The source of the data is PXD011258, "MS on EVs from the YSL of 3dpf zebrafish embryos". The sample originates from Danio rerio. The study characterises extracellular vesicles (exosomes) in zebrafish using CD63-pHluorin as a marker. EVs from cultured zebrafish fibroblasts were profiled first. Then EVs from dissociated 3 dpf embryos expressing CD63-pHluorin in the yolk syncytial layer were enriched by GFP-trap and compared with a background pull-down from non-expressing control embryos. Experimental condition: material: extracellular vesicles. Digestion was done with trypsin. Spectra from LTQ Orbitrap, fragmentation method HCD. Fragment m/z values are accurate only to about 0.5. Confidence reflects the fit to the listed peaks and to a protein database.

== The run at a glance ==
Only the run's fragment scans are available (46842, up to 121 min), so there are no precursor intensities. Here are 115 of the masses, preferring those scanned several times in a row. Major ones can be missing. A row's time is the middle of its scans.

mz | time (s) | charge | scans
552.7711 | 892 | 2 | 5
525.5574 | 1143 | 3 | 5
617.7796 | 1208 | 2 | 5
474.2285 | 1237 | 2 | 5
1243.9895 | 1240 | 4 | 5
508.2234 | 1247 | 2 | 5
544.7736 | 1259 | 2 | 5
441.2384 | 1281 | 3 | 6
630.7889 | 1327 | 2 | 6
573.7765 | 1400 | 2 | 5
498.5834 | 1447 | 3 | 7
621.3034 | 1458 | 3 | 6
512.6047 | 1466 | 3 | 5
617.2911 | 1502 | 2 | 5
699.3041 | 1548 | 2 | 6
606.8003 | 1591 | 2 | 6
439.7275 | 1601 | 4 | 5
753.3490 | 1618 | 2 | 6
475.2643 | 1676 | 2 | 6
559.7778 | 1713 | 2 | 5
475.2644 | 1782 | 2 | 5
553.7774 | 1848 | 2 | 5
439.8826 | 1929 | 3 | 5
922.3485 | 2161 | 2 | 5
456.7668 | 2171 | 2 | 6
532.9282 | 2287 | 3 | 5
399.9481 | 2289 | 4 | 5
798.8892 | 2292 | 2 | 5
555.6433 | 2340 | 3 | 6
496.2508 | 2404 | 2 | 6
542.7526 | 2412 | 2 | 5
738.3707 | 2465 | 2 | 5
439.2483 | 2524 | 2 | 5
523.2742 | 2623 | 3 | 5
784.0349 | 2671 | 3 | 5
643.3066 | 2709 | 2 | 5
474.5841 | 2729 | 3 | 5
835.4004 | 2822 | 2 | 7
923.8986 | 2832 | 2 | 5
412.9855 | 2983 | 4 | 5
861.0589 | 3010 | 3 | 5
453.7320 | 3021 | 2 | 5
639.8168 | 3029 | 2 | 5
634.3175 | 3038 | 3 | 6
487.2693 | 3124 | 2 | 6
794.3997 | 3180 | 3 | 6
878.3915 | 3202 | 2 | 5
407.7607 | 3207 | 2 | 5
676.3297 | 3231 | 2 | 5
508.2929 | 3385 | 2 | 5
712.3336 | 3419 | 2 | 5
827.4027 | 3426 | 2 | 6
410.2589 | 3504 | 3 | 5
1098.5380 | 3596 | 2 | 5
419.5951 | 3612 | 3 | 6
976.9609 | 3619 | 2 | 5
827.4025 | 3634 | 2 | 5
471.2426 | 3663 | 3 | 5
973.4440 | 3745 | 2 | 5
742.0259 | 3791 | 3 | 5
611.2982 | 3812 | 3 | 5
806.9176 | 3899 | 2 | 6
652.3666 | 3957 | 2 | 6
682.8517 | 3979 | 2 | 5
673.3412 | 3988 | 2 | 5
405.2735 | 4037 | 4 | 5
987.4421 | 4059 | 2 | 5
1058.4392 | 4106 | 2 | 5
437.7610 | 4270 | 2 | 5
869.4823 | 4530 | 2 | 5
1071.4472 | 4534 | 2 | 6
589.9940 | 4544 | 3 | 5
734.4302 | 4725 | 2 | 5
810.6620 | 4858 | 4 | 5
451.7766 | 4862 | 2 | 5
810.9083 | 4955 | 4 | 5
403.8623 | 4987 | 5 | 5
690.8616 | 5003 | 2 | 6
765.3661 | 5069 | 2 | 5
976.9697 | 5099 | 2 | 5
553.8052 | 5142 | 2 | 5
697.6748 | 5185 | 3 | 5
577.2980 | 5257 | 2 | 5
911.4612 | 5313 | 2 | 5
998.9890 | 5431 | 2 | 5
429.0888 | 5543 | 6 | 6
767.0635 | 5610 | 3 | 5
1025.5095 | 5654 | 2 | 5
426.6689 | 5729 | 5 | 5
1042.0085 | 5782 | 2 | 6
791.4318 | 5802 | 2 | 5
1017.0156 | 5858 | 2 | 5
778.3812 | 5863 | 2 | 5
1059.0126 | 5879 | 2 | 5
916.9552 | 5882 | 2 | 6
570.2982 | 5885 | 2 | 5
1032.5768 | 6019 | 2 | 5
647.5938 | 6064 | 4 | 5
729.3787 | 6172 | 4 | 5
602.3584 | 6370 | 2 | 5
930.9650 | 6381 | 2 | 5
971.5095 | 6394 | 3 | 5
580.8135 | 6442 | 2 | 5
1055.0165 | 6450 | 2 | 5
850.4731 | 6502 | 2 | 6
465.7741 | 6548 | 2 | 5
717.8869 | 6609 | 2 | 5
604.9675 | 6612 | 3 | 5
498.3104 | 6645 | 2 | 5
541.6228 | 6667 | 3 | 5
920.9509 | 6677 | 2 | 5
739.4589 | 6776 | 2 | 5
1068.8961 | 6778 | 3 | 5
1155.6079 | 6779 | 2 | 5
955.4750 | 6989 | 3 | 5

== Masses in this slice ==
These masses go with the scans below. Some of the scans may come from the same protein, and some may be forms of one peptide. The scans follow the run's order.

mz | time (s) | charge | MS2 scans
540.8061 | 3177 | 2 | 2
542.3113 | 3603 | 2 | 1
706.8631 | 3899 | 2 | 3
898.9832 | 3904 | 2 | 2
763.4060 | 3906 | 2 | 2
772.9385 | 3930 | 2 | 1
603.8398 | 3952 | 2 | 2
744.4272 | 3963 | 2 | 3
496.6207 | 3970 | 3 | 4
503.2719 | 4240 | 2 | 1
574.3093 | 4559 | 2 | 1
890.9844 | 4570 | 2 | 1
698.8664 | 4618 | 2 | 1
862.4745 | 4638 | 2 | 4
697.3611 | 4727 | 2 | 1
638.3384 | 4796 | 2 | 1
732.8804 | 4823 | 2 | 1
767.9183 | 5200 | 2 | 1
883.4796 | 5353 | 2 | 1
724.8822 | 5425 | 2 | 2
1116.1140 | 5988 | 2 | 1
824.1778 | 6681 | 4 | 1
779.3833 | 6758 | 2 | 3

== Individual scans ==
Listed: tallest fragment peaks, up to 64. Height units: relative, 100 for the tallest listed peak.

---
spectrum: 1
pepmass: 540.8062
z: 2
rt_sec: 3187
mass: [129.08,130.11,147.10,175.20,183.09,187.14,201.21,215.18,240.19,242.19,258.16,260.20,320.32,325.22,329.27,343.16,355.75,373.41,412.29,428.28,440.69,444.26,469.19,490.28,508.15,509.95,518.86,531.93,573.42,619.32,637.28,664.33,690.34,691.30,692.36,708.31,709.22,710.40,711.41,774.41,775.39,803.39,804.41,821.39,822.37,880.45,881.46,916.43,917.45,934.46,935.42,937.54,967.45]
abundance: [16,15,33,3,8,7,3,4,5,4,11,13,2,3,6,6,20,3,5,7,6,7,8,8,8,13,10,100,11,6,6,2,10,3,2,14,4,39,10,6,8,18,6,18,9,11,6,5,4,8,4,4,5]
Fragment annotation:
147.10 → y1
260.20 → y2
373.41 → y3
444.26 → y4
573.42 → y5
710.40 → y6
355.75 → y6 2+
412.29 → y7 2+
880.45 → y8
937.54 → y9
469.19 → y9 2+
201.21 → b2
258.16 → b3
508.15 → b5
637.28 → b6
708.31 → b7
821.39 → b8
934.46 → b9
129.08 → y1-H2O
242.19 → y2-H2O
183.09 → b2-H2O
240.19 → b3-H2O
490.28 → b5-H2O
619.32 → b6-H2O
690.34 → b7-H2O
803.39 → b8-H2O
916.43 → b9-H2O
343.16 → a4
531.93 → parent-H2O 2+
709.22 → b7 13C
711.41 → y6 13C
822.37 → b8 13C
881.46 → y8 13C
917.45 → b9-H2O 13C
935.42 → b9 13C
First choice: (+42.01)-TGGIHEALLK (prob. 0.85)
Source protein: Vitellogenin 1 (vtg1, Q1LWN2)

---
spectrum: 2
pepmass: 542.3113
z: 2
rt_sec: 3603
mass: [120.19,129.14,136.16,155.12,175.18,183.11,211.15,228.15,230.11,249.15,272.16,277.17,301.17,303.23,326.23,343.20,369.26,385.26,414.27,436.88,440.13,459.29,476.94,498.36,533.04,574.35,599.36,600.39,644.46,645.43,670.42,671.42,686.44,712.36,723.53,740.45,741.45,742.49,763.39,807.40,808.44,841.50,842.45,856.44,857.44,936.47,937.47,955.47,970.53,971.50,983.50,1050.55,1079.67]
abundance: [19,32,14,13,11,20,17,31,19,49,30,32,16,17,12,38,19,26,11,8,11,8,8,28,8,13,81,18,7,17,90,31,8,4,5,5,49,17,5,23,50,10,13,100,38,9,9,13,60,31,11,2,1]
Fragment annotation:
175.18 → y1
272.16 → y2
385.26 → y3
498.36 → y4
599.36 → y5
670.42 → y6
741.45 → y7
856.44 → y8
970.53 → y9
228.15 → b2
343.20 → b3
414.27 → b4
723.53 → y7-H2O
476.94 → y9-H2O 2+
211.15 → b2-NH3
326.23 → b3-NH3
600.39 → y5 13C
671.42 → y6 13C
742.49 → y7 13C
857.44 → y8 13C
971.50 → y9 13C
First choice: INDAATILPR (prob. 0.99)
Source protein: Vitellogenin 1 (vtg1, Q1LWN2)

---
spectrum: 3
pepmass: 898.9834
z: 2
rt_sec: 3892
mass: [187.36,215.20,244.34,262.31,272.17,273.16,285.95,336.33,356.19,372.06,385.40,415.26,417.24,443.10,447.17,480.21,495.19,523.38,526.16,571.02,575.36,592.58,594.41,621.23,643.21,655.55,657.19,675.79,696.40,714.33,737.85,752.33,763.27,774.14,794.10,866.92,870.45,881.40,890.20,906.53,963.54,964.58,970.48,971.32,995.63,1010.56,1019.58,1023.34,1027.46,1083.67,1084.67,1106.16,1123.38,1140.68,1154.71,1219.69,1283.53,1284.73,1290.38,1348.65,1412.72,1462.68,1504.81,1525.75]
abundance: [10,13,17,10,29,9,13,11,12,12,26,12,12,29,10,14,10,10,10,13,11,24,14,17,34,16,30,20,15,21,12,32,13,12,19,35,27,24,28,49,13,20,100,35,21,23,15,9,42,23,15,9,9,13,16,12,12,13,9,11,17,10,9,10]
Fragment annotation:
970.48 → y9
1083.67 → y10
1154.71 → y11
1412.72 → y13
643.21 → b5
714.33 → b6
696.40 → b6-H2O
906.53 → b8-H2O
272.17 → b2 or y2
1525.75 → b14 or y14
890.20 → parent-H2O 2+
971.32 → y9 13C
1084.67 → y10 13C
First choice: (+57.02)-TIIEEAIPM(+15.99)ATGPKPR (prob. 0.55)
Source protein: Vitellogenin 1 (vtg1, Q1LWN2), if the peptide is right

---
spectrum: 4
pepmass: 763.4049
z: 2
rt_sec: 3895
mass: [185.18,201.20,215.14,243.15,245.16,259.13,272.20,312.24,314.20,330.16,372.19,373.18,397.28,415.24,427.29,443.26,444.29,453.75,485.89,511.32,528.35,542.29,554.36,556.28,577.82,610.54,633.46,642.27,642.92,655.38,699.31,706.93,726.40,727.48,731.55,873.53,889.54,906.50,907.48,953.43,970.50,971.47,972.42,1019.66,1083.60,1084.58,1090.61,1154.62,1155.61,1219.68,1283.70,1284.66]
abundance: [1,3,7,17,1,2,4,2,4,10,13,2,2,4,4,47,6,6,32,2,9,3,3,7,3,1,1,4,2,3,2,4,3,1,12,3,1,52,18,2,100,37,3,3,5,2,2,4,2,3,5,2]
Fragment annotation:
272.20 → y2
554.36 → y5
655.38 → y6
726.40 → y7
873.53 → y8
970.50 → y9
485.89 → y9 2+
1083.60 → y10
542.29 → y10 2+
1154.62 → y11
577.82 → y11 2+
1283.70 → y12
642.27 → y12 2+
706.93 → y13 2+
243.15 → b2
372.19 → b3
443.26 → b4
556.28 → b5
953.43 → y9-NH3
215.14 → a2
415.24 → a4
528.35 → a5
373.18 → b3 13C
444.29 → b4 13C
727.48 → y7 13C
971.47 → y9 13C
1084.58 → y10 13C
1155.61 → y11 13C
1284.66 → y12 13C
First choice: IEEAIPM(+15.99)ATGPKPR (prob. 0.98)
Source protein: Vitellogenin 1 (vtg1, Q1LWN2)

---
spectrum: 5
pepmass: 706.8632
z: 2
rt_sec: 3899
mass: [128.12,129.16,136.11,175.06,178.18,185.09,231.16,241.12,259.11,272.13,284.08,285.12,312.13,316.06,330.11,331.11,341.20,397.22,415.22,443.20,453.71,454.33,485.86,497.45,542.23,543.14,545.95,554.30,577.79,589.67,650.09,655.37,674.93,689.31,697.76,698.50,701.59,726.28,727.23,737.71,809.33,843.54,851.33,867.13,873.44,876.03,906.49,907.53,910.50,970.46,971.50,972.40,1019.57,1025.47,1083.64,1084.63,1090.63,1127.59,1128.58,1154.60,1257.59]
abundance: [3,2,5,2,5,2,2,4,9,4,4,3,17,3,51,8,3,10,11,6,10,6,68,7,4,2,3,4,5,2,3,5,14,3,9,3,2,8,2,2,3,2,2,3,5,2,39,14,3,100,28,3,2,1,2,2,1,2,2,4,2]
Against scan 4, this peptide measures about 113.08 Da lighter. The peaks in common include that scan's y7, y8, y9, y9 2+, y10, y10 2+, y11 and y11 2+. Moved by the same mass: scan 4's b3 to 259.11 (b2 here), b4 to 330.11 (b3 here), b5 to 443.20 (b4 here).
Fragment annotation:
175.06 → y1
272.13 → y2
497.45 → y4
554.30 → y5
655.37 → y6
726.28 → y7
873.44 → y8
970.46 → y9
485.86 → y9 2+
1083.64 → y10
542.23 → y10 2+
1154.60 → y11
577.79 → y11 2+
259.11 → b2
330.11 → b3
443.20 → b4
241.12 → b2-H2O
312.13 → b3-H2O
231.16 → a2
415.22 → a4
697.76 → parent-H2O 2+
727.23 → y7 13C
971.50 → y9 13C
1084.63 → y10 13C
First choice: EEAIPM(+15.99)ATGPKPR (prob. 0.99)
Source protein: Vitellogenin 1 (vtg1, Q1LWN2)

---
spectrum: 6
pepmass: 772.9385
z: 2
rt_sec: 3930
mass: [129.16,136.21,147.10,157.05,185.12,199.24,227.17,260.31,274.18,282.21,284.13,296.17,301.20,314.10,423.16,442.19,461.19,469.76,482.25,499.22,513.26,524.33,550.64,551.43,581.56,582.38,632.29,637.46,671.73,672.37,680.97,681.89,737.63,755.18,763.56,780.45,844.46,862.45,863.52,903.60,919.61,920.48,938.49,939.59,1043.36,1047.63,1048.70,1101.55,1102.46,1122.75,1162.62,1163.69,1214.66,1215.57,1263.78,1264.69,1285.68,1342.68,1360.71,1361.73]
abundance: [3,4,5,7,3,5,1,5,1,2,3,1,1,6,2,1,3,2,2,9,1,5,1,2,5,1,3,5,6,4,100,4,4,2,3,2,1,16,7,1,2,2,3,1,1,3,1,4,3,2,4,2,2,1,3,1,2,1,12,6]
Fragment annotation:
147.10 → y1
260.31 → y2
862.45 → y8
1047.63 → y9
524.33 → y9 2+
1162.62 → y10
1263.78 → y11
632.29 → y11 2+
1360.71 → y12
680.97 → y12 2+
737.63 → y13 2+
185.12 → b2
282.21 → b3
780.45 → b7
1285.68 → b12
129.16 → y1-H2O
157.05 → a2
136.21 → immonium Y
863.52 → y8 13C
1048.70 → y9 13C
1163.69 → y10 13C
1264.69 → y11 13C
1361.73 → y12 13C
First choice: ALPTDK(+57.02)PLASAYLK (prob. 0.75)
Source protein: Vitellogenin 1 (vtg1, Q1LWN2), if the peptide is right

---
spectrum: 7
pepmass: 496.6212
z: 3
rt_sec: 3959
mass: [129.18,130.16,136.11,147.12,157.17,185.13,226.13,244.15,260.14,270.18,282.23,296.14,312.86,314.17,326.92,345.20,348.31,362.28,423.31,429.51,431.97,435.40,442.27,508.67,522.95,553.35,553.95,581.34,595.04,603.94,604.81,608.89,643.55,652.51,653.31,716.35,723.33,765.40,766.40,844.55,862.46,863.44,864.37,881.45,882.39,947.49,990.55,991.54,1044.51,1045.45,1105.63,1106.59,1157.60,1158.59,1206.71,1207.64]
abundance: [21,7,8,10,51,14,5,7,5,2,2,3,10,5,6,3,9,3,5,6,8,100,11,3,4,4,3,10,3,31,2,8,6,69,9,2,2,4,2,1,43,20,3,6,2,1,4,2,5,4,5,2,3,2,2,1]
Fragment annotation:
147.12 → y1
260.14 → y2
423.31 → y3
581.34 → y5
326.92 → y6 2+
765.40 → y7
862.46 → y8
431.97 → y8 2+
990.55 → y9
1105.63 → y10
553.35 → y10 2+
1206.71 → y11
603.94 → y11 2+
435.40 → y12 3+
185.13 → b2
282.23 → b3
723.33 → b7
362.28 → b7 2+
129.18 → y1-H2O
643.55 → y12-H2O 2+
157.17 → a2
652.51 → y12 2+ or y6
136.11 → immonium Y
766.40 → y7 13C
863.44 → y8 13C
991.54 → y9 13C
1106.59 → y10 13C
1207.64 → y11 13C
First choice: ALPTDKPLASAYLK (prob. 0.99)
Source protein: Vitellogenin 1 (vtg1, Q1LWN2)

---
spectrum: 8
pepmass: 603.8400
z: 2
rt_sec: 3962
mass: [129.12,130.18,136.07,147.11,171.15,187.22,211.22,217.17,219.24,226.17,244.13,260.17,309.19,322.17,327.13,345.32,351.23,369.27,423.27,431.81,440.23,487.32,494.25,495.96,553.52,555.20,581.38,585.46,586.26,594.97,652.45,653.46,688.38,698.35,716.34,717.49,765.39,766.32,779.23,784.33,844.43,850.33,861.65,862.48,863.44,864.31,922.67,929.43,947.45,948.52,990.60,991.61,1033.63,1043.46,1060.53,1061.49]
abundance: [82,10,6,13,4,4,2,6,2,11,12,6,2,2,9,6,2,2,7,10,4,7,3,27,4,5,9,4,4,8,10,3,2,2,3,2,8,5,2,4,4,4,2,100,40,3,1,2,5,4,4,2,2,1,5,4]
Against scan 7, this peptide measures about 281.18 Da lighter. Shared peaks include scan 7's y1, y2, y3, y5, y7, y8, y8 2+ and y9.
Fragment annotation:
147.11 → y1
260.17 → y2
423.27 → y3
494.25 → y4
581.38 → y5
652.45 → y6
765.39 → y7
862.48 → y8
431.81 → y8 2+
990.60 → y9
495.96 → y9 2+
217.17 → b2
555.20 → b5
784.33 → b8
947.45 → b9
1060.53 → b10
129.12 → y1-H2O
844.43 → y8-H2O
327.13 → b3-H2O
929.43 → b9-H2O
594.97 → parent-H2O 2+
136.07 → immonium Y
653.46 → y6 13C
863.44 → y8 13C
948.52 → b9 13C
991.61 → y9 13C
1061.49 → b10 13C
First choice: TDKPLASAYLK (prob. 0.99)
Source protein: Vitellogenin 1 (vtg1, Q1LWN2)

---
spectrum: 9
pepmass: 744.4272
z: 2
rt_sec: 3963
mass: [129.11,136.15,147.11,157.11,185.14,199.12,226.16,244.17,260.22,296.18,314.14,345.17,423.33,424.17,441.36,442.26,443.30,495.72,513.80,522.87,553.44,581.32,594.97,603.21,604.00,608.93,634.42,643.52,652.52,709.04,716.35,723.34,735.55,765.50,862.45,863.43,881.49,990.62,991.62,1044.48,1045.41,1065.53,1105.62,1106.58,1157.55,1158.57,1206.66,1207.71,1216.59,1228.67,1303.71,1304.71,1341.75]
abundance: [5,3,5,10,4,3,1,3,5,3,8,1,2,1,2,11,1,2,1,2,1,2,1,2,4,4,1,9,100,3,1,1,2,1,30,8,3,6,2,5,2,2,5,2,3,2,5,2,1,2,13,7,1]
The same neutral mass as scan 7, at another charge and at about the same time. Shared peaks include that scan's y2, y3, y5, y8, y9, y10, y11 and y11 2+.
Fragment annotation:
147.11 → y1
260.22 → y2
423.33 → y3
581.32 → y5
862.45 → y8
990.62 → y9
1105.62 → y10
1206.66 → y11
604.00 → y11 2+
1303.71 → y12
709.04 → y13 2+
185.14 → b2
1065.53 → b11
1228.67 → b12
1341.75 → b13
129.11 → y1-H2O
643.52 → y12-H2O 2+
157.11 → a2
652.52 → y12 2+ or y6
136.15 → immonium Y
863.43 → y8 13C
991.62 → y9 13C
1106.58 → y10 13C
1207.71 → y11 13C
1304.71 → y12 13C
First choice: ALPTDKPLASAYLK (prob. 0.99)
Source protein: Vitellogenin 1 (vtg1, Q1LWN2)

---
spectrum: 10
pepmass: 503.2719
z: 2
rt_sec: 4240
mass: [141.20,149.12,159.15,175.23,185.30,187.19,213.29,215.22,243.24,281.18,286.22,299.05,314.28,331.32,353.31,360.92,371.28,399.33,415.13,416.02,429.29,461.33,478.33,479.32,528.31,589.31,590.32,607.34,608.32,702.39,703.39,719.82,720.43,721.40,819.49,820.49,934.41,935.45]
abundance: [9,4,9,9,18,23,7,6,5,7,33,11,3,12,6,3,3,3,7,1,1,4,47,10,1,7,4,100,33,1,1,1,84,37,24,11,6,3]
Fragment annotation:
175.23 → y1
331.32 → y3
478.33 → y4
607.34 → y5
720.43 → y6
360.92 → y6 2+
819.49 → y7
934.41 → y8
187.19 → b2
286.22 → b3
399.33 → b4
528.31 → b5
314.28 → y3-NH3
461.33 → y4-NH3
589.31 → y5-H2O
702.39 → y6-H2O
703.39 → y6-NH3
159.15 → a2
371.28 → a4
479.32 → y4 13C
608.32 → y5 13C
721.40 → y6 13C
820.49 → y7 13C
935.45 → y8 13C
First choice: ADVIEFGVR (prob. 0.99)
Source protein: Vitellogenin 1 (vtg1, Q1LWN2)

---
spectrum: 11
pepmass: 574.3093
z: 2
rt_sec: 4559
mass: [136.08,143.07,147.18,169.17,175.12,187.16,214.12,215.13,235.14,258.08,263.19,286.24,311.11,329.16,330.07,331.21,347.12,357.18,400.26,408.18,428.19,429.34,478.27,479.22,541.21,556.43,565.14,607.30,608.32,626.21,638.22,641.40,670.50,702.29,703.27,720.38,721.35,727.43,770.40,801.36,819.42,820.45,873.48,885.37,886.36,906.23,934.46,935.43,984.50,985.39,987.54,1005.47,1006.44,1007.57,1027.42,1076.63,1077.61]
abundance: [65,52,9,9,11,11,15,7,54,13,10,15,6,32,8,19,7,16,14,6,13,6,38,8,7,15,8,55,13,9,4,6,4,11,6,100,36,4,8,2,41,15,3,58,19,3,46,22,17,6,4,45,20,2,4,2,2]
Relative to scan 10, the neutral mass is about 142.07 Da heavier. Shared peaks include scan 10's y1, y3, y4, y5, y6, y7 and y8. Shifted by that mass: scan 10's b2 to 329.16 (b4 here), b3 to 428.19 (b5 here), b4 to 541.21 (b6 here), b5 to 670.50 (b7 here).
Fragment annotation:
175.12 → y1
331.21 → y3
478.27 → y4
607.30 → y5
720.38 → y6
819.42 → y7
934.46 → y8
1005.47 → y9
1076.63 → y10
143.07 → b2
214.12 → b3
329.16 → b4
428.19 → b5
541.21 → b6
670.50 → b7
702.29 → y6-H2O
801.36 → y7-H2O
987.54 → y9-H2O
311.11 → b4-H2O
479.22 → y4 13C
608.32 → y5 13C
721.35 → y6 13C
820.45 → y7 13C
935.43 → y8 13C
1006.44 → y9 13C
1077.61 → y10 13C
First choice: AAADVIEFGVR (prob. 0.99)
Source protein: Vitellogenin 1 (vtg1, Q1LWN2)

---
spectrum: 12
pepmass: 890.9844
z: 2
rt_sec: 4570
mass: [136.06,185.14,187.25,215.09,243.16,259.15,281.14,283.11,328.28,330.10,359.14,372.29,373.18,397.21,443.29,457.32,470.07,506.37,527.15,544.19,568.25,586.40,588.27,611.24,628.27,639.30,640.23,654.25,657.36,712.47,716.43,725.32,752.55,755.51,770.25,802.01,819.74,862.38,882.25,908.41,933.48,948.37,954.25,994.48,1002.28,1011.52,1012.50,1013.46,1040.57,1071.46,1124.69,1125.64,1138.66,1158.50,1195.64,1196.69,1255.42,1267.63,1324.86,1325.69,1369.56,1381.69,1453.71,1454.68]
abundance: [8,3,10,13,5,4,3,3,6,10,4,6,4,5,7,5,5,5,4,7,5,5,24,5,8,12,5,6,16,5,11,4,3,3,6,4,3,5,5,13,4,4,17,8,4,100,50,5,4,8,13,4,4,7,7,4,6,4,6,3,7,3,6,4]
Fragment annotation:
611.24 → y5
712.47 → y6
1011.52 → y9
506.37 → y9 2+
1124.69 → y10
1195.64 → y11
1453.71 → y13
215.09 → b2
328.28 → b3
586.40 → b5
657.36 → b6
994.48 → y9-NH3
568.25 → b5-H2O
639.30 → b6-H2O
187.25 → a2
640.23 → b6-H2O 13C
1012.50 → y9 13C
1125.64 → y10 13C
1196.69 → y11 13C
1454.68 → y13 13C
First choice: TIIEEAIPMATGPK(+57.02)PR (prob. 0.65)
Source protein: Vitellogenin 1 (vtg1, Q1LWN2), if the peptide is right

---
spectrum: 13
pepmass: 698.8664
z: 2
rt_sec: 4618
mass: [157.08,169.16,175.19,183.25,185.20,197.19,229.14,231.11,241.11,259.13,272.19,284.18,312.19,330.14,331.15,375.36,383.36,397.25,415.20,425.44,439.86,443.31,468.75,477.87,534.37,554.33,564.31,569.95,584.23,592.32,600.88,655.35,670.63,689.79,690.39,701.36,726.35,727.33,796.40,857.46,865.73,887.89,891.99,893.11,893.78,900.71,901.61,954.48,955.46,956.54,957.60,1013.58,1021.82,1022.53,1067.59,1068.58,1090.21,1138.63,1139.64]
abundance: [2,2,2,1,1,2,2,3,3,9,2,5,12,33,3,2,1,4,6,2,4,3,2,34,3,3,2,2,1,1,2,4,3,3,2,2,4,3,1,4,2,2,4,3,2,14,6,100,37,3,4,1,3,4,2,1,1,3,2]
Relative to scan 5, this peptide measures about 15.99 Da lighter. The peaks in common include that scan's b2, b3, b4, y1, y2, y5, y6 and y7. Moved by the same mass, divided by the ion's charge: that scan's y8 to 857.46, y9 to 954.48, y9 2+ to 477.87, y10 2+ to 534.37, y11 to 1138.63.
Fragment annotation:
175.19 → y1
272.19 → y2
554.33 → y5
655.35 → y6
726.35 → y7
857.46 → y8
954.48 → y9
477.87 → y9 2+
534.37 → y10 2+
1138.63 → y11
259.13 → b2
330.14 → b3
443.31 → b4
468.75 → y9-H2O 2+
241.11 → b2-H2O
312.19 → b3-H2O
231.11 → a2
415.20 → a4
955.46 → y9 13C
1139.64 → y11 13C
First choice: EEAIPMATGPKPR (prob. 0.99)
Source protein: Vitellogenin 1 (vtg1, Q1LWN2)

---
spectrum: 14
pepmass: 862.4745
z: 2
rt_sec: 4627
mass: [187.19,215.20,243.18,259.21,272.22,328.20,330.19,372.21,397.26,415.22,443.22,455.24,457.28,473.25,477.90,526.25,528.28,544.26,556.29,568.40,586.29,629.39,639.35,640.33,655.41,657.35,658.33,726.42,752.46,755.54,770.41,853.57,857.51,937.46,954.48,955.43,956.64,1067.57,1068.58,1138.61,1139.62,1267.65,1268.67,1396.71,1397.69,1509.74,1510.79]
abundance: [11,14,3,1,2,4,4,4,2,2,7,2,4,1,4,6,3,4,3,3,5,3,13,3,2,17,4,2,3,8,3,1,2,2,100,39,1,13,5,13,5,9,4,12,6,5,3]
Against scan 13, the neutral mass is about 327.22 Da heavier. Shared peaks include that scan's y2, y6, y7, y8, y9, y9 2+ and y11. Shifted by that mass: that scan's b2 to 586.29 (b5 here), b3 to 657.35 (b6 here), b4 to 770.41 (b7 here).
Fragment annotation:
272.22 → y2
655.41 → y6
726.42 → y7
857.51 → y8
954.48 → y9
477.90 → y9 2+
1067.57 → y10
1138.61 → y11
1267.65 → y12
1396.71 → y13
1509.74 → y14
755.54 → y14 2+
215.20 → b2
328.20 → b3
457.28 → b4
586.29 → b5
657.35 → b6
770.41 → b7
937.46 → y9-NH3
568.40 → b5-H2O
639.35 → b6-H2O
752.46 → b7-H2O
187.19 → a2
629.39 → a6
658.33 → b6 13C
955.43 → y9 13C
1068.58 → y10 13C
1139.62 → y11 13C
1268.67 → y12 13C
1397.69 → y13 13C
1510.79 → y14 13C
First choice: TIIEEAIPMATGPKPR (prob. 0.99)
Source protein: Vitellogenin 1 (vtg1, Q1LWN2)

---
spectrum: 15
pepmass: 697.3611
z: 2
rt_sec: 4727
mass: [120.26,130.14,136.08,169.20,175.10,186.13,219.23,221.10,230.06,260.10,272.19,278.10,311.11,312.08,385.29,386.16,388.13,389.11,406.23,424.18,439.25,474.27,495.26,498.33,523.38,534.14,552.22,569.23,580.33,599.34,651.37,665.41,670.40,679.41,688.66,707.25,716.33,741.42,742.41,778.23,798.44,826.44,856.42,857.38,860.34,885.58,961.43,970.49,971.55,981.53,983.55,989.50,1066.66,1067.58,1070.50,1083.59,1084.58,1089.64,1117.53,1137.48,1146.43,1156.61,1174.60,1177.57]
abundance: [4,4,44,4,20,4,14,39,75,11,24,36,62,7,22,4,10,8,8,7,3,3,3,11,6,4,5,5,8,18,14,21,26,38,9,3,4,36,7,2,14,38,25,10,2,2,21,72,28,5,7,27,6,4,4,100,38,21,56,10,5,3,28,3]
Against scan 2, this peptide measures about 310.10 Da heavier. Recurring here: scan 2's y2, y3, y4, y5, y6, y7, y8 and y9.
Fragment annotation:
175.10 → y1
272.19 → y2
385.29 → y3
498.33 → y4
599.34 → y5
670.40 → y6
741.42 → y7
856.42 → y8
970.49 → y9
1083.59 → y10
311.11 → b2
424.18 → b3
1066.66 → y10-NH3
406.23 → b3-H2O
707.25 → b6-NH3
778.23 → b7-NH3
981.53 → a9
688.66 → parent-H2O 2+
386.16 → y3 13C
742.41 → y7 13C
857.38 → y8 13C
971.55 → y9 13C
1067.58 → y10-NH3 13C
1084.58 → y10 13C
First choice: YM(+15.99)INDAATILPR (prob. 0.99)
Source protein: Vitellogenin 1 (vtg1, Q1LWN2)

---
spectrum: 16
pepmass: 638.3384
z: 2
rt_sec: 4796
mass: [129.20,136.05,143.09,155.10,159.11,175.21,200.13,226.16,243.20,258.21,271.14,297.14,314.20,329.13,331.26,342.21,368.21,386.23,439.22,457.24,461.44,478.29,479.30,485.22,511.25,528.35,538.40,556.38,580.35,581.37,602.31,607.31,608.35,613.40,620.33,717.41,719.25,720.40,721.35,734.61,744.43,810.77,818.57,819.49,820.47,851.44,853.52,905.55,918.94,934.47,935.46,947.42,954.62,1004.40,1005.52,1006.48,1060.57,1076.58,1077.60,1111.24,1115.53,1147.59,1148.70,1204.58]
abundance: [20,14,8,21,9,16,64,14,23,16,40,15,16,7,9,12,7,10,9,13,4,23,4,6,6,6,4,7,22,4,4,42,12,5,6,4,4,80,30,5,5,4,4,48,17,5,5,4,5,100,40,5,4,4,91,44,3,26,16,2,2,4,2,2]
Relative to scan 11, this peptide measures about 128.06 Da heavier. The peaks in common include scan 11's y3, y4, y5, y6, y7, y8, y9 and y10. Shifted by that mass: that scan's b2 to 271.14 (b4 here), b3 to 342.21 (b5 here), b4 to 457.24 (b6 here), b5 to 556.38 (b7 here).
Fragment annotation:
175.21 → y1
331.26 → y3
478.29 → y4
607.31 → y5
720.40 → y6
819.49 → y7
934.47 → y8
1005.52 → y9
1076.58 → y10
1147.59 → y11
1204.58 → y12
129.20 → b2
200.13 → b3
271.14 → b4
342.21 → b5
457.24 → b6
556.38 → b7
439.22 → b6-H2O
538.40 → b7-H2O
243.20 → a4
528.35 → a7
314.20 → a5 or y3-NH3
479.30 → y4 13C
608.35 → y5 13C
721.35 → y6 13C
820.47 → y7 13C
935.46 → y8 13C
1006.48 → y9 13C
1077.60 → y10 13C
1148.70 → y11 13C
First choice: AGAAADVIEFGVR (prob. 0.99)
Source protein: Vitellogenin 1 (vtg1, Q1LWN2)

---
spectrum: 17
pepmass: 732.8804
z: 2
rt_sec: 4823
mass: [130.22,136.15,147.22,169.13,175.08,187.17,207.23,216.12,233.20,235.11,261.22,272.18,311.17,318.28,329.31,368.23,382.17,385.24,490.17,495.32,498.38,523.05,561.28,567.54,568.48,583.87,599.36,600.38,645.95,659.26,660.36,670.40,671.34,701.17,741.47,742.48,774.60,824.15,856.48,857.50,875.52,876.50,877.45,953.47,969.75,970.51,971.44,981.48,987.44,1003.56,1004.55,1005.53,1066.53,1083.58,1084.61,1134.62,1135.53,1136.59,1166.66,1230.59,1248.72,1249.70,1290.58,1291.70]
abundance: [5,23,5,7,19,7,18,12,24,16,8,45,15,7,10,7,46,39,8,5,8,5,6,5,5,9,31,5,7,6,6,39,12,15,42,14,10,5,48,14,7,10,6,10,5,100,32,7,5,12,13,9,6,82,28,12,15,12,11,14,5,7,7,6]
Compared with scan 15, the neutral mass is about 71.04 Da heavier. Shared peaks include scan 15's y3, y4, y5, y6, y7, y8, y9 and y10. Shifted by that mass: scan 15's b2 to 382.17 (b3 here), b3 to 495.32 (b4 here).
Fragment annotation:
175.08 → y1
272.18 → y2
385.24 → y3
498.38 → y4
599.36 → y5
670.40 → y6
741.47 → y7
856.48 → y8
970.51 → y9
1083.58 → y10
1230.59 → y11
235.11 → b2
382.17 → b3
495.32 → b4
1290.58 → b12
368.23 → y3-NH3
953.47 → y9-NH3
1066.53 → y10-NH3
207.23 → a2
136.15 → immonium Y
600.38 → y5 13C
671.34 → y6 13C
742.48 → y7 13C
857.50 → y8 13C
971.44 → y9 13C
1084.61 → y10 13C
1291.70 → b12 13C
First choice: AYM(+15.99)INDAATILPR (prob. 0.99)
Source protein: Vitellogenin 1 (vtg1, Q1LWN2)

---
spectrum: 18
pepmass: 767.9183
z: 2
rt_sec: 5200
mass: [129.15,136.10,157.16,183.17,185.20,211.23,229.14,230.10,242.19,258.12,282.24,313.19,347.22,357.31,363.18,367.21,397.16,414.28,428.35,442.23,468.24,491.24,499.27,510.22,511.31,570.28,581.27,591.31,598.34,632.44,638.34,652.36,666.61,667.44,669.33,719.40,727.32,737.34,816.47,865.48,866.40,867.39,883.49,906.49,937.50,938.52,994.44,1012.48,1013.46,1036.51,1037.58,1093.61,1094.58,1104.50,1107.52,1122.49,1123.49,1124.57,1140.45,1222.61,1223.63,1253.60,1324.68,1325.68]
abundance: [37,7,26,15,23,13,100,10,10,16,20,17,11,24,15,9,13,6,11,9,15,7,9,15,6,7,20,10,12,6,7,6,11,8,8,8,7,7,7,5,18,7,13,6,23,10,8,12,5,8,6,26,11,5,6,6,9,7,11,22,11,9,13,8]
Fragment annotation:
229.14 → y2
357.31 → y3
428.35 → y4
591.31 → y5
719.40 → y6
866.40 → y7
937.50 → y8
1036.51 → y9
1093.61 → y10
1222.61 → y11
185.20 → b2
313.19 → b3
442.23 → b4
499.27 → b5
598.34 → b6
669.33 → b7
816.47 → b8
1107.52 → b10
211.23 → y2-H2O
581.27 → b6-NH3
652.36 → b7-NH3
157.16 → a2
414.28 → a4
570.28 → a6
136.10 → immonium Y
867.39 → y7 13C
938.52 → y8 13C
1037.58 → y9 13C
1094.58 → y10 13C
1223.63 → y11 13C
First choice: ALQEGVAFQYAKPL (prob. 0.99)
Source protein: Vitellogenin 1 (vtg1, Q1LWN2)

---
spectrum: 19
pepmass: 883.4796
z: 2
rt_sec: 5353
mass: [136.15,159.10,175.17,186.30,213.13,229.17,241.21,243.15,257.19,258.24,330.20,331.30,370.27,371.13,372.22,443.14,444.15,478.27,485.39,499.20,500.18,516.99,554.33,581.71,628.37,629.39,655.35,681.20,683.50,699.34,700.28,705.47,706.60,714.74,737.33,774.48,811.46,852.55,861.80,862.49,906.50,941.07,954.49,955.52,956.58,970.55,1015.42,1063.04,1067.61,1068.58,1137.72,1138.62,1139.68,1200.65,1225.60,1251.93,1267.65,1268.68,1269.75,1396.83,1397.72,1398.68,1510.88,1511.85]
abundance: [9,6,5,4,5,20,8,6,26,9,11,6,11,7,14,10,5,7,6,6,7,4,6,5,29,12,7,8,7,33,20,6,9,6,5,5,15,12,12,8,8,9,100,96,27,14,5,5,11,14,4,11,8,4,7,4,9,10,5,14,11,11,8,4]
Compared with scan 14, this peptide measures about 42.01 Da heavier. Recurring here: scan 14's y6, y9, y10, y11, y12 and y13. Moved by the same mass: that scan's b2 to 257.19, b3 to 370.27, b4 to 499.20, b5 to 628.37, b6 to 699.34.
Fragment annotation:
175.17 → y1
554.33 → y5
655.35 → y6
954.49 → y9
1067.61 → y10
1138.62 → y11
1267.65 → y12
1396.83 → y13
257.19 → b2
370.27 → b3
499.20 → b4
628.37 → b5
699.34 → b6
229.17 → a2
629.39 → b5 13C
700.28 → b6 13C
1139.68 → y11 13C
1397.72 → y13 13C
First choice: (+42.01)-TIIEEAIPMATGPKPR (prob. 0.85)
Source protein: Vitellogenin 1 (vtg1, Q1LWN2)

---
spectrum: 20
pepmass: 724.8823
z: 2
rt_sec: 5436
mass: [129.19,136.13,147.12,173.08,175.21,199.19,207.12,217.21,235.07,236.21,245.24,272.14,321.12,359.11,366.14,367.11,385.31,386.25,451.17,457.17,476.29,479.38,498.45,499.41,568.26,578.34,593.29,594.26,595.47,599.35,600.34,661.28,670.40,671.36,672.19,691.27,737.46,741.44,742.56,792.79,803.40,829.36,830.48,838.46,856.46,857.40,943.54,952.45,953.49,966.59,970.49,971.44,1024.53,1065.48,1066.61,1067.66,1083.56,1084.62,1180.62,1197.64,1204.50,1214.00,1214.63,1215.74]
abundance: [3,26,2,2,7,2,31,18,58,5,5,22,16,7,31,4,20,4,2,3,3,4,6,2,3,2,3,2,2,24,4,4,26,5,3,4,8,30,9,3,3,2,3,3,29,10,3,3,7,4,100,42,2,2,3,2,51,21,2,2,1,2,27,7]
Compared with scan 17, this peptide measures about 16.00 Da lighter. The peaks in common include that scan's y3, y4, y5, y6, y7, y8, y9 and y10. Shifted by that mass: that scan's b3 to 366.14, y11 to 1214.63.
Fragment annotation:
175.21 → y1
272.14 → y2
385.31 → y3
498.45 → y4
599.35 → y5
670.40 → y6
741.44 → y7
856.46 → y8
970.49 → y9
1083.56 → y10
1214.63 → y11
235.07 → b2
366.14 → b3
593.29 → b5
838.46 → y8-H2O
952.45 → y9-H2O
953.49 → y9-NH3
1066.61 → y10-NH3
1197.64 → y11-NH3
217.21 → b2-H2O
691.27 → b6-NH3
207.12 → a2
451.17 → a4
136.13 → immonium Y
367.11 → b3 13C
386.25 → y3 13C
499.41 → y4 13C
600.34 → y5 13C
671.36 → y6 13C
742.56 → y7 13C
857.40 → y8 13C
971.44 → y9 13C
1067.66 → y10-NH3 13C
1084.62 → y10 13C
1215.74 → y11 13C
First choice: AYMINDAATILPR (prob. 0.99)
Source protein: Vitellogenin 1 (vtg1, Q1LWN2)

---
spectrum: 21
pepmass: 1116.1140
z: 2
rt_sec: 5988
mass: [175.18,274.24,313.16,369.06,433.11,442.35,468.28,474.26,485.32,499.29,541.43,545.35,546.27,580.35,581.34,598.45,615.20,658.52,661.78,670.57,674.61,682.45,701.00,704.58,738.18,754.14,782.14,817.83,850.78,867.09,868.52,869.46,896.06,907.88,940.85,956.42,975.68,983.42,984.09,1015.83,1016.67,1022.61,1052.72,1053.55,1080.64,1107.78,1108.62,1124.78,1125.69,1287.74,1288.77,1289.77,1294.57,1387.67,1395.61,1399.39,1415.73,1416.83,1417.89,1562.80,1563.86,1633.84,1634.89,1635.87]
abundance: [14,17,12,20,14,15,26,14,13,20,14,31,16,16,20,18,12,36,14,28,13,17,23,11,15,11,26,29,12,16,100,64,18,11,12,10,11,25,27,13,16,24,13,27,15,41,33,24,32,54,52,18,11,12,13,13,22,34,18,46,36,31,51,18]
Compared with scan 18, the neutral mass is about 696.39 Da heavier. The peaks in common include scan 18's b3, b4, b5 and b6. Moved by the same mass: that scan's y3 to 1053.55 (y9 here), y4 to 1124.78 (y10 here), y5 to 1287.74 (y11 here), y6 to 1415.73 (y12 here), y7 to 1562.80 (y13 here).
Fragment annotation:
175.18 → y1
274.24 → y2
474.26 → y4
545.35 → y5
658.52 → y6
868.52 → y8
1053.55 → y9
1124.78 → y10
1287.74 → y11
1415.73 → y12
1562.80 → y13
782.14 → y13 2+
1633.84 → y14
867.09 → y15 2+
1080.64 → y19 2+
313.16 → b3
442.35 → b4
499.29 → b5
598.45 → b6
682.45 → b12 2+
580.35 → b6-H2O
581.34 → b6-NH3
869.46 → y8 13C
1288.77 → y11 13C
1563.86 → y13 13C
First choice: ALQEGVAFQYAK(+57.02)PLLAAEVR (prob. 0.90)
Source protein: Vitellogenin 1 (vtg1, Q1LWN2)

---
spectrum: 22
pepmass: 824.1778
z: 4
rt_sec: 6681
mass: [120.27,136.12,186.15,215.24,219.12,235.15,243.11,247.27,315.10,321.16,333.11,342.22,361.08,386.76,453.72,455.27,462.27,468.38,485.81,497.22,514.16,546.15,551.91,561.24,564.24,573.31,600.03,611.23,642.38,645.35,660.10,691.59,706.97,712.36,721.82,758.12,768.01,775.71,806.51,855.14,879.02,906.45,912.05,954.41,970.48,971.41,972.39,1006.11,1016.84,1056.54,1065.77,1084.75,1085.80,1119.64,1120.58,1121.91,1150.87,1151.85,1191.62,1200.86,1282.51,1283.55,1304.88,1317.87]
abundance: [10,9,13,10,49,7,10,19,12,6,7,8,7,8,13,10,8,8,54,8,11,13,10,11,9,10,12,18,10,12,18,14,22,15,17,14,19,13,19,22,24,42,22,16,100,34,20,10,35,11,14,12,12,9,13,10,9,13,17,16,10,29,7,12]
Compared with scan 4, the neutral mass is about 1767.89 Da heavier. The peaks in common include scan 4's y9, y9 2+, y12 and y13 2+.
Fragment annotation:
497.22 → y4
970.48 → y9
485.81 → y9 2+
1283.55 → y12
706.97 → y13 2+
768.01 → y20 3+
1200.86 → y21 2+
1282.51 → y22 2+
1317.87 → y23 2+
879.02 → y23 3+
912.05 → y24 3+
1016.84 → y27 3+
247.27 → b2
561.24 → b5
660.10 → b6
1006.11 → b17 2+
219.12 → a2
136.12 → immonium Y
971.41 → y9 13C
First choice: VFGQEVAYVNFDK(+57.02)TIIEEAIPM(+15.99)ATGPKPR (prob. 0.55); else VFGQEVAYVNFD(+57.02)KTIIEEAIPM(+15.99)ATGPKPR (prob. 0.15)
Source protein: Vitellogenin 1 (vtg1, Q1LWN2), if the peptide is right

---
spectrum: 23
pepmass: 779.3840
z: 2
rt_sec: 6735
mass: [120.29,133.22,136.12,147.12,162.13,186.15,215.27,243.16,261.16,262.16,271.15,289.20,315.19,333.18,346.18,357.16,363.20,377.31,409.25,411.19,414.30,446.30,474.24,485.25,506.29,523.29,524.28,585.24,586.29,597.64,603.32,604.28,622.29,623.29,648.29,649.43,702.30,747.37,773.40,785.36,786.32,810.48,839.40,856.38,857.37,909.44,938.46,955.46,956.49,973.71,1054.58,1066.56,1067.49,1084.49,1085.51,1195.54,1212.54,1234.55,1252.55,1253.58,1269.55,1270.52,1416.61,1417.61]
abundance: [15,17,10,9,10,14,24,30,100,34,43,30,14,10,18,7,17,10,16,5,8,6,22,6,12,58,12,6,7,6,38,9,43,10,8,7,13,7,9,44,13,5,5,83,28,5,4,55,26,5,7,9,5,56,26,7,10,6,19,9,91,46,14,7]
Fragment annotation:
147.12 → y1
262.16 → y2
409.25 → y3
523.29 → y4
622.29 → y5
785.36 → y6
856.38 → y7
955.46 → y8
1084.49 → y9
1212.54 → y10
1269.55 → y11
1416.61 → y12
289.20 → b2
346.18 → b3
474.24 → b4
603.32 → b5
702.30 → b6
773.40 → b7
506.29 → y4-NH3
839.40 → y7-NH3
938.46 → y8-NH3
1066.56 → y9-H2O
1195.54 → y10-NH3
1252.55 → y11-NH3
271.15 → b2-H2O
585.24 → b5-H2O
586.29 → b5-NH3
261.16 → a2
446.30 → a4
136.12 → immonium Y
524.28 → y4 13C
623.29 → y5 13C
786.32 → y6 13C
857.37 → y7 13C
956.49 → y8 13C
1085.51 → y9 13C
1253.58 → y11-NH3 13C
1270.52 → y11 13C
1417.61 → y12 13C
First choice: (+42.01)-VFGQEVAYVNFDK (prob. 0.85)
Source protein: Vitellogenin 1 (vtg1, Q1LWN2)

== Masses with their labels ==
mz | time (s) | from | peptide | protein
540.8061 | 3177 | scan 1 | (+42.01)-TGGIHEALLK | vtg1
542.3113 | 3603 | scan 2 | INDAATILPR | vtg1
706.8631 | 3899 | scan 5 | EEAIPM(+15.99)ATGPKPR | vtg1
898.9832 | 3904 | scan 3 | (+57.02)-TIIEEAIPM(+15.99)ATGPKPR (uncertain) | vtg1, if the peptide is right
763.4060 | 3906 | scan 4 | IEEAIPM(+15.99)ATGPKPR | vtg1
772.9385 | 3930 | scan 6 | ALPTDK(+57.02)PLASAYLK (uncertain) | vtg1, if the peptide is right
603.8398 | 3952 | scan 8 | TDKPLASAYLK | vtg1
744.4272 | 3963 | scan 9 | ALPTDKPLASAYLK | vtg1
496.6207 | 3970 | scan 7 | ALPTDKPLASAYLK | vtg1
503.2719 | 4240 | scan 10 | ADVIEFGVR | vtg1
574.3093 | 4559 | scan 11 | AAADVIEFGVR | vtg1
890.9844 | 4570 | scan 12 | TIIEEAIPMATGPK(+57.02)PR (uncertain) | vtg1, if the peptide is right
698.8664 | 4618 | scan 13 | EEAIPMATGPKPR | vtg1
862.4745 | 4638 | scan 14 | TIIEEAIPMATGPKPR | vtg1
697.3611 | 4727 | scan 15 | YM(+15.99)INDAATILPR | vtg1
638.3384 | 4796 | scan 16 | AGAAADVIEFGVR | vtg1
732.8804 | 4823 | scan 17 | AYM(+15.99)INDAATILPR | vtg1
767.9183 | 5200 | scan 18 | ALQEGVAFQYAKPL | vtg1
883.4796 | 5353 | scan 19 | (+42.01)-TIIEEAIPMATGPKPR | vtg1
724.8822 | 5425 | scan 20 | AYMINDAATILPR | vtg1
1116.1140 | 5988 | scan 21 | ALQEGVAFQYAK(+57.02)PLLAAEVR | vtg1
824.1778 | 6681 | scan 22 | VFGQEVAYVNFDK(+57.02)TIIEEAIPM(+15.99)ATGPKPR (uncertain) | vtg1, if the peptide is right
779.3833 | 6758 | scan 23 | (+42.01)-VFGQEVAYVNFDK | vtg1

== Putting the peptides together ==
- Scans 1, 2, 4, 5, 7, 8, 9, 10, 11, 13, 14, 15, 16, 17, 18, 19, 20, 21 and 23: 15 peptides of Vitellogenin 1 (vtg1, Q1LWN2). These scans cover residues 648-660, 671-693, 719-761 and 770-789 of its 1362 residues. Scans 3, 6, 12 and 22 may belong here too.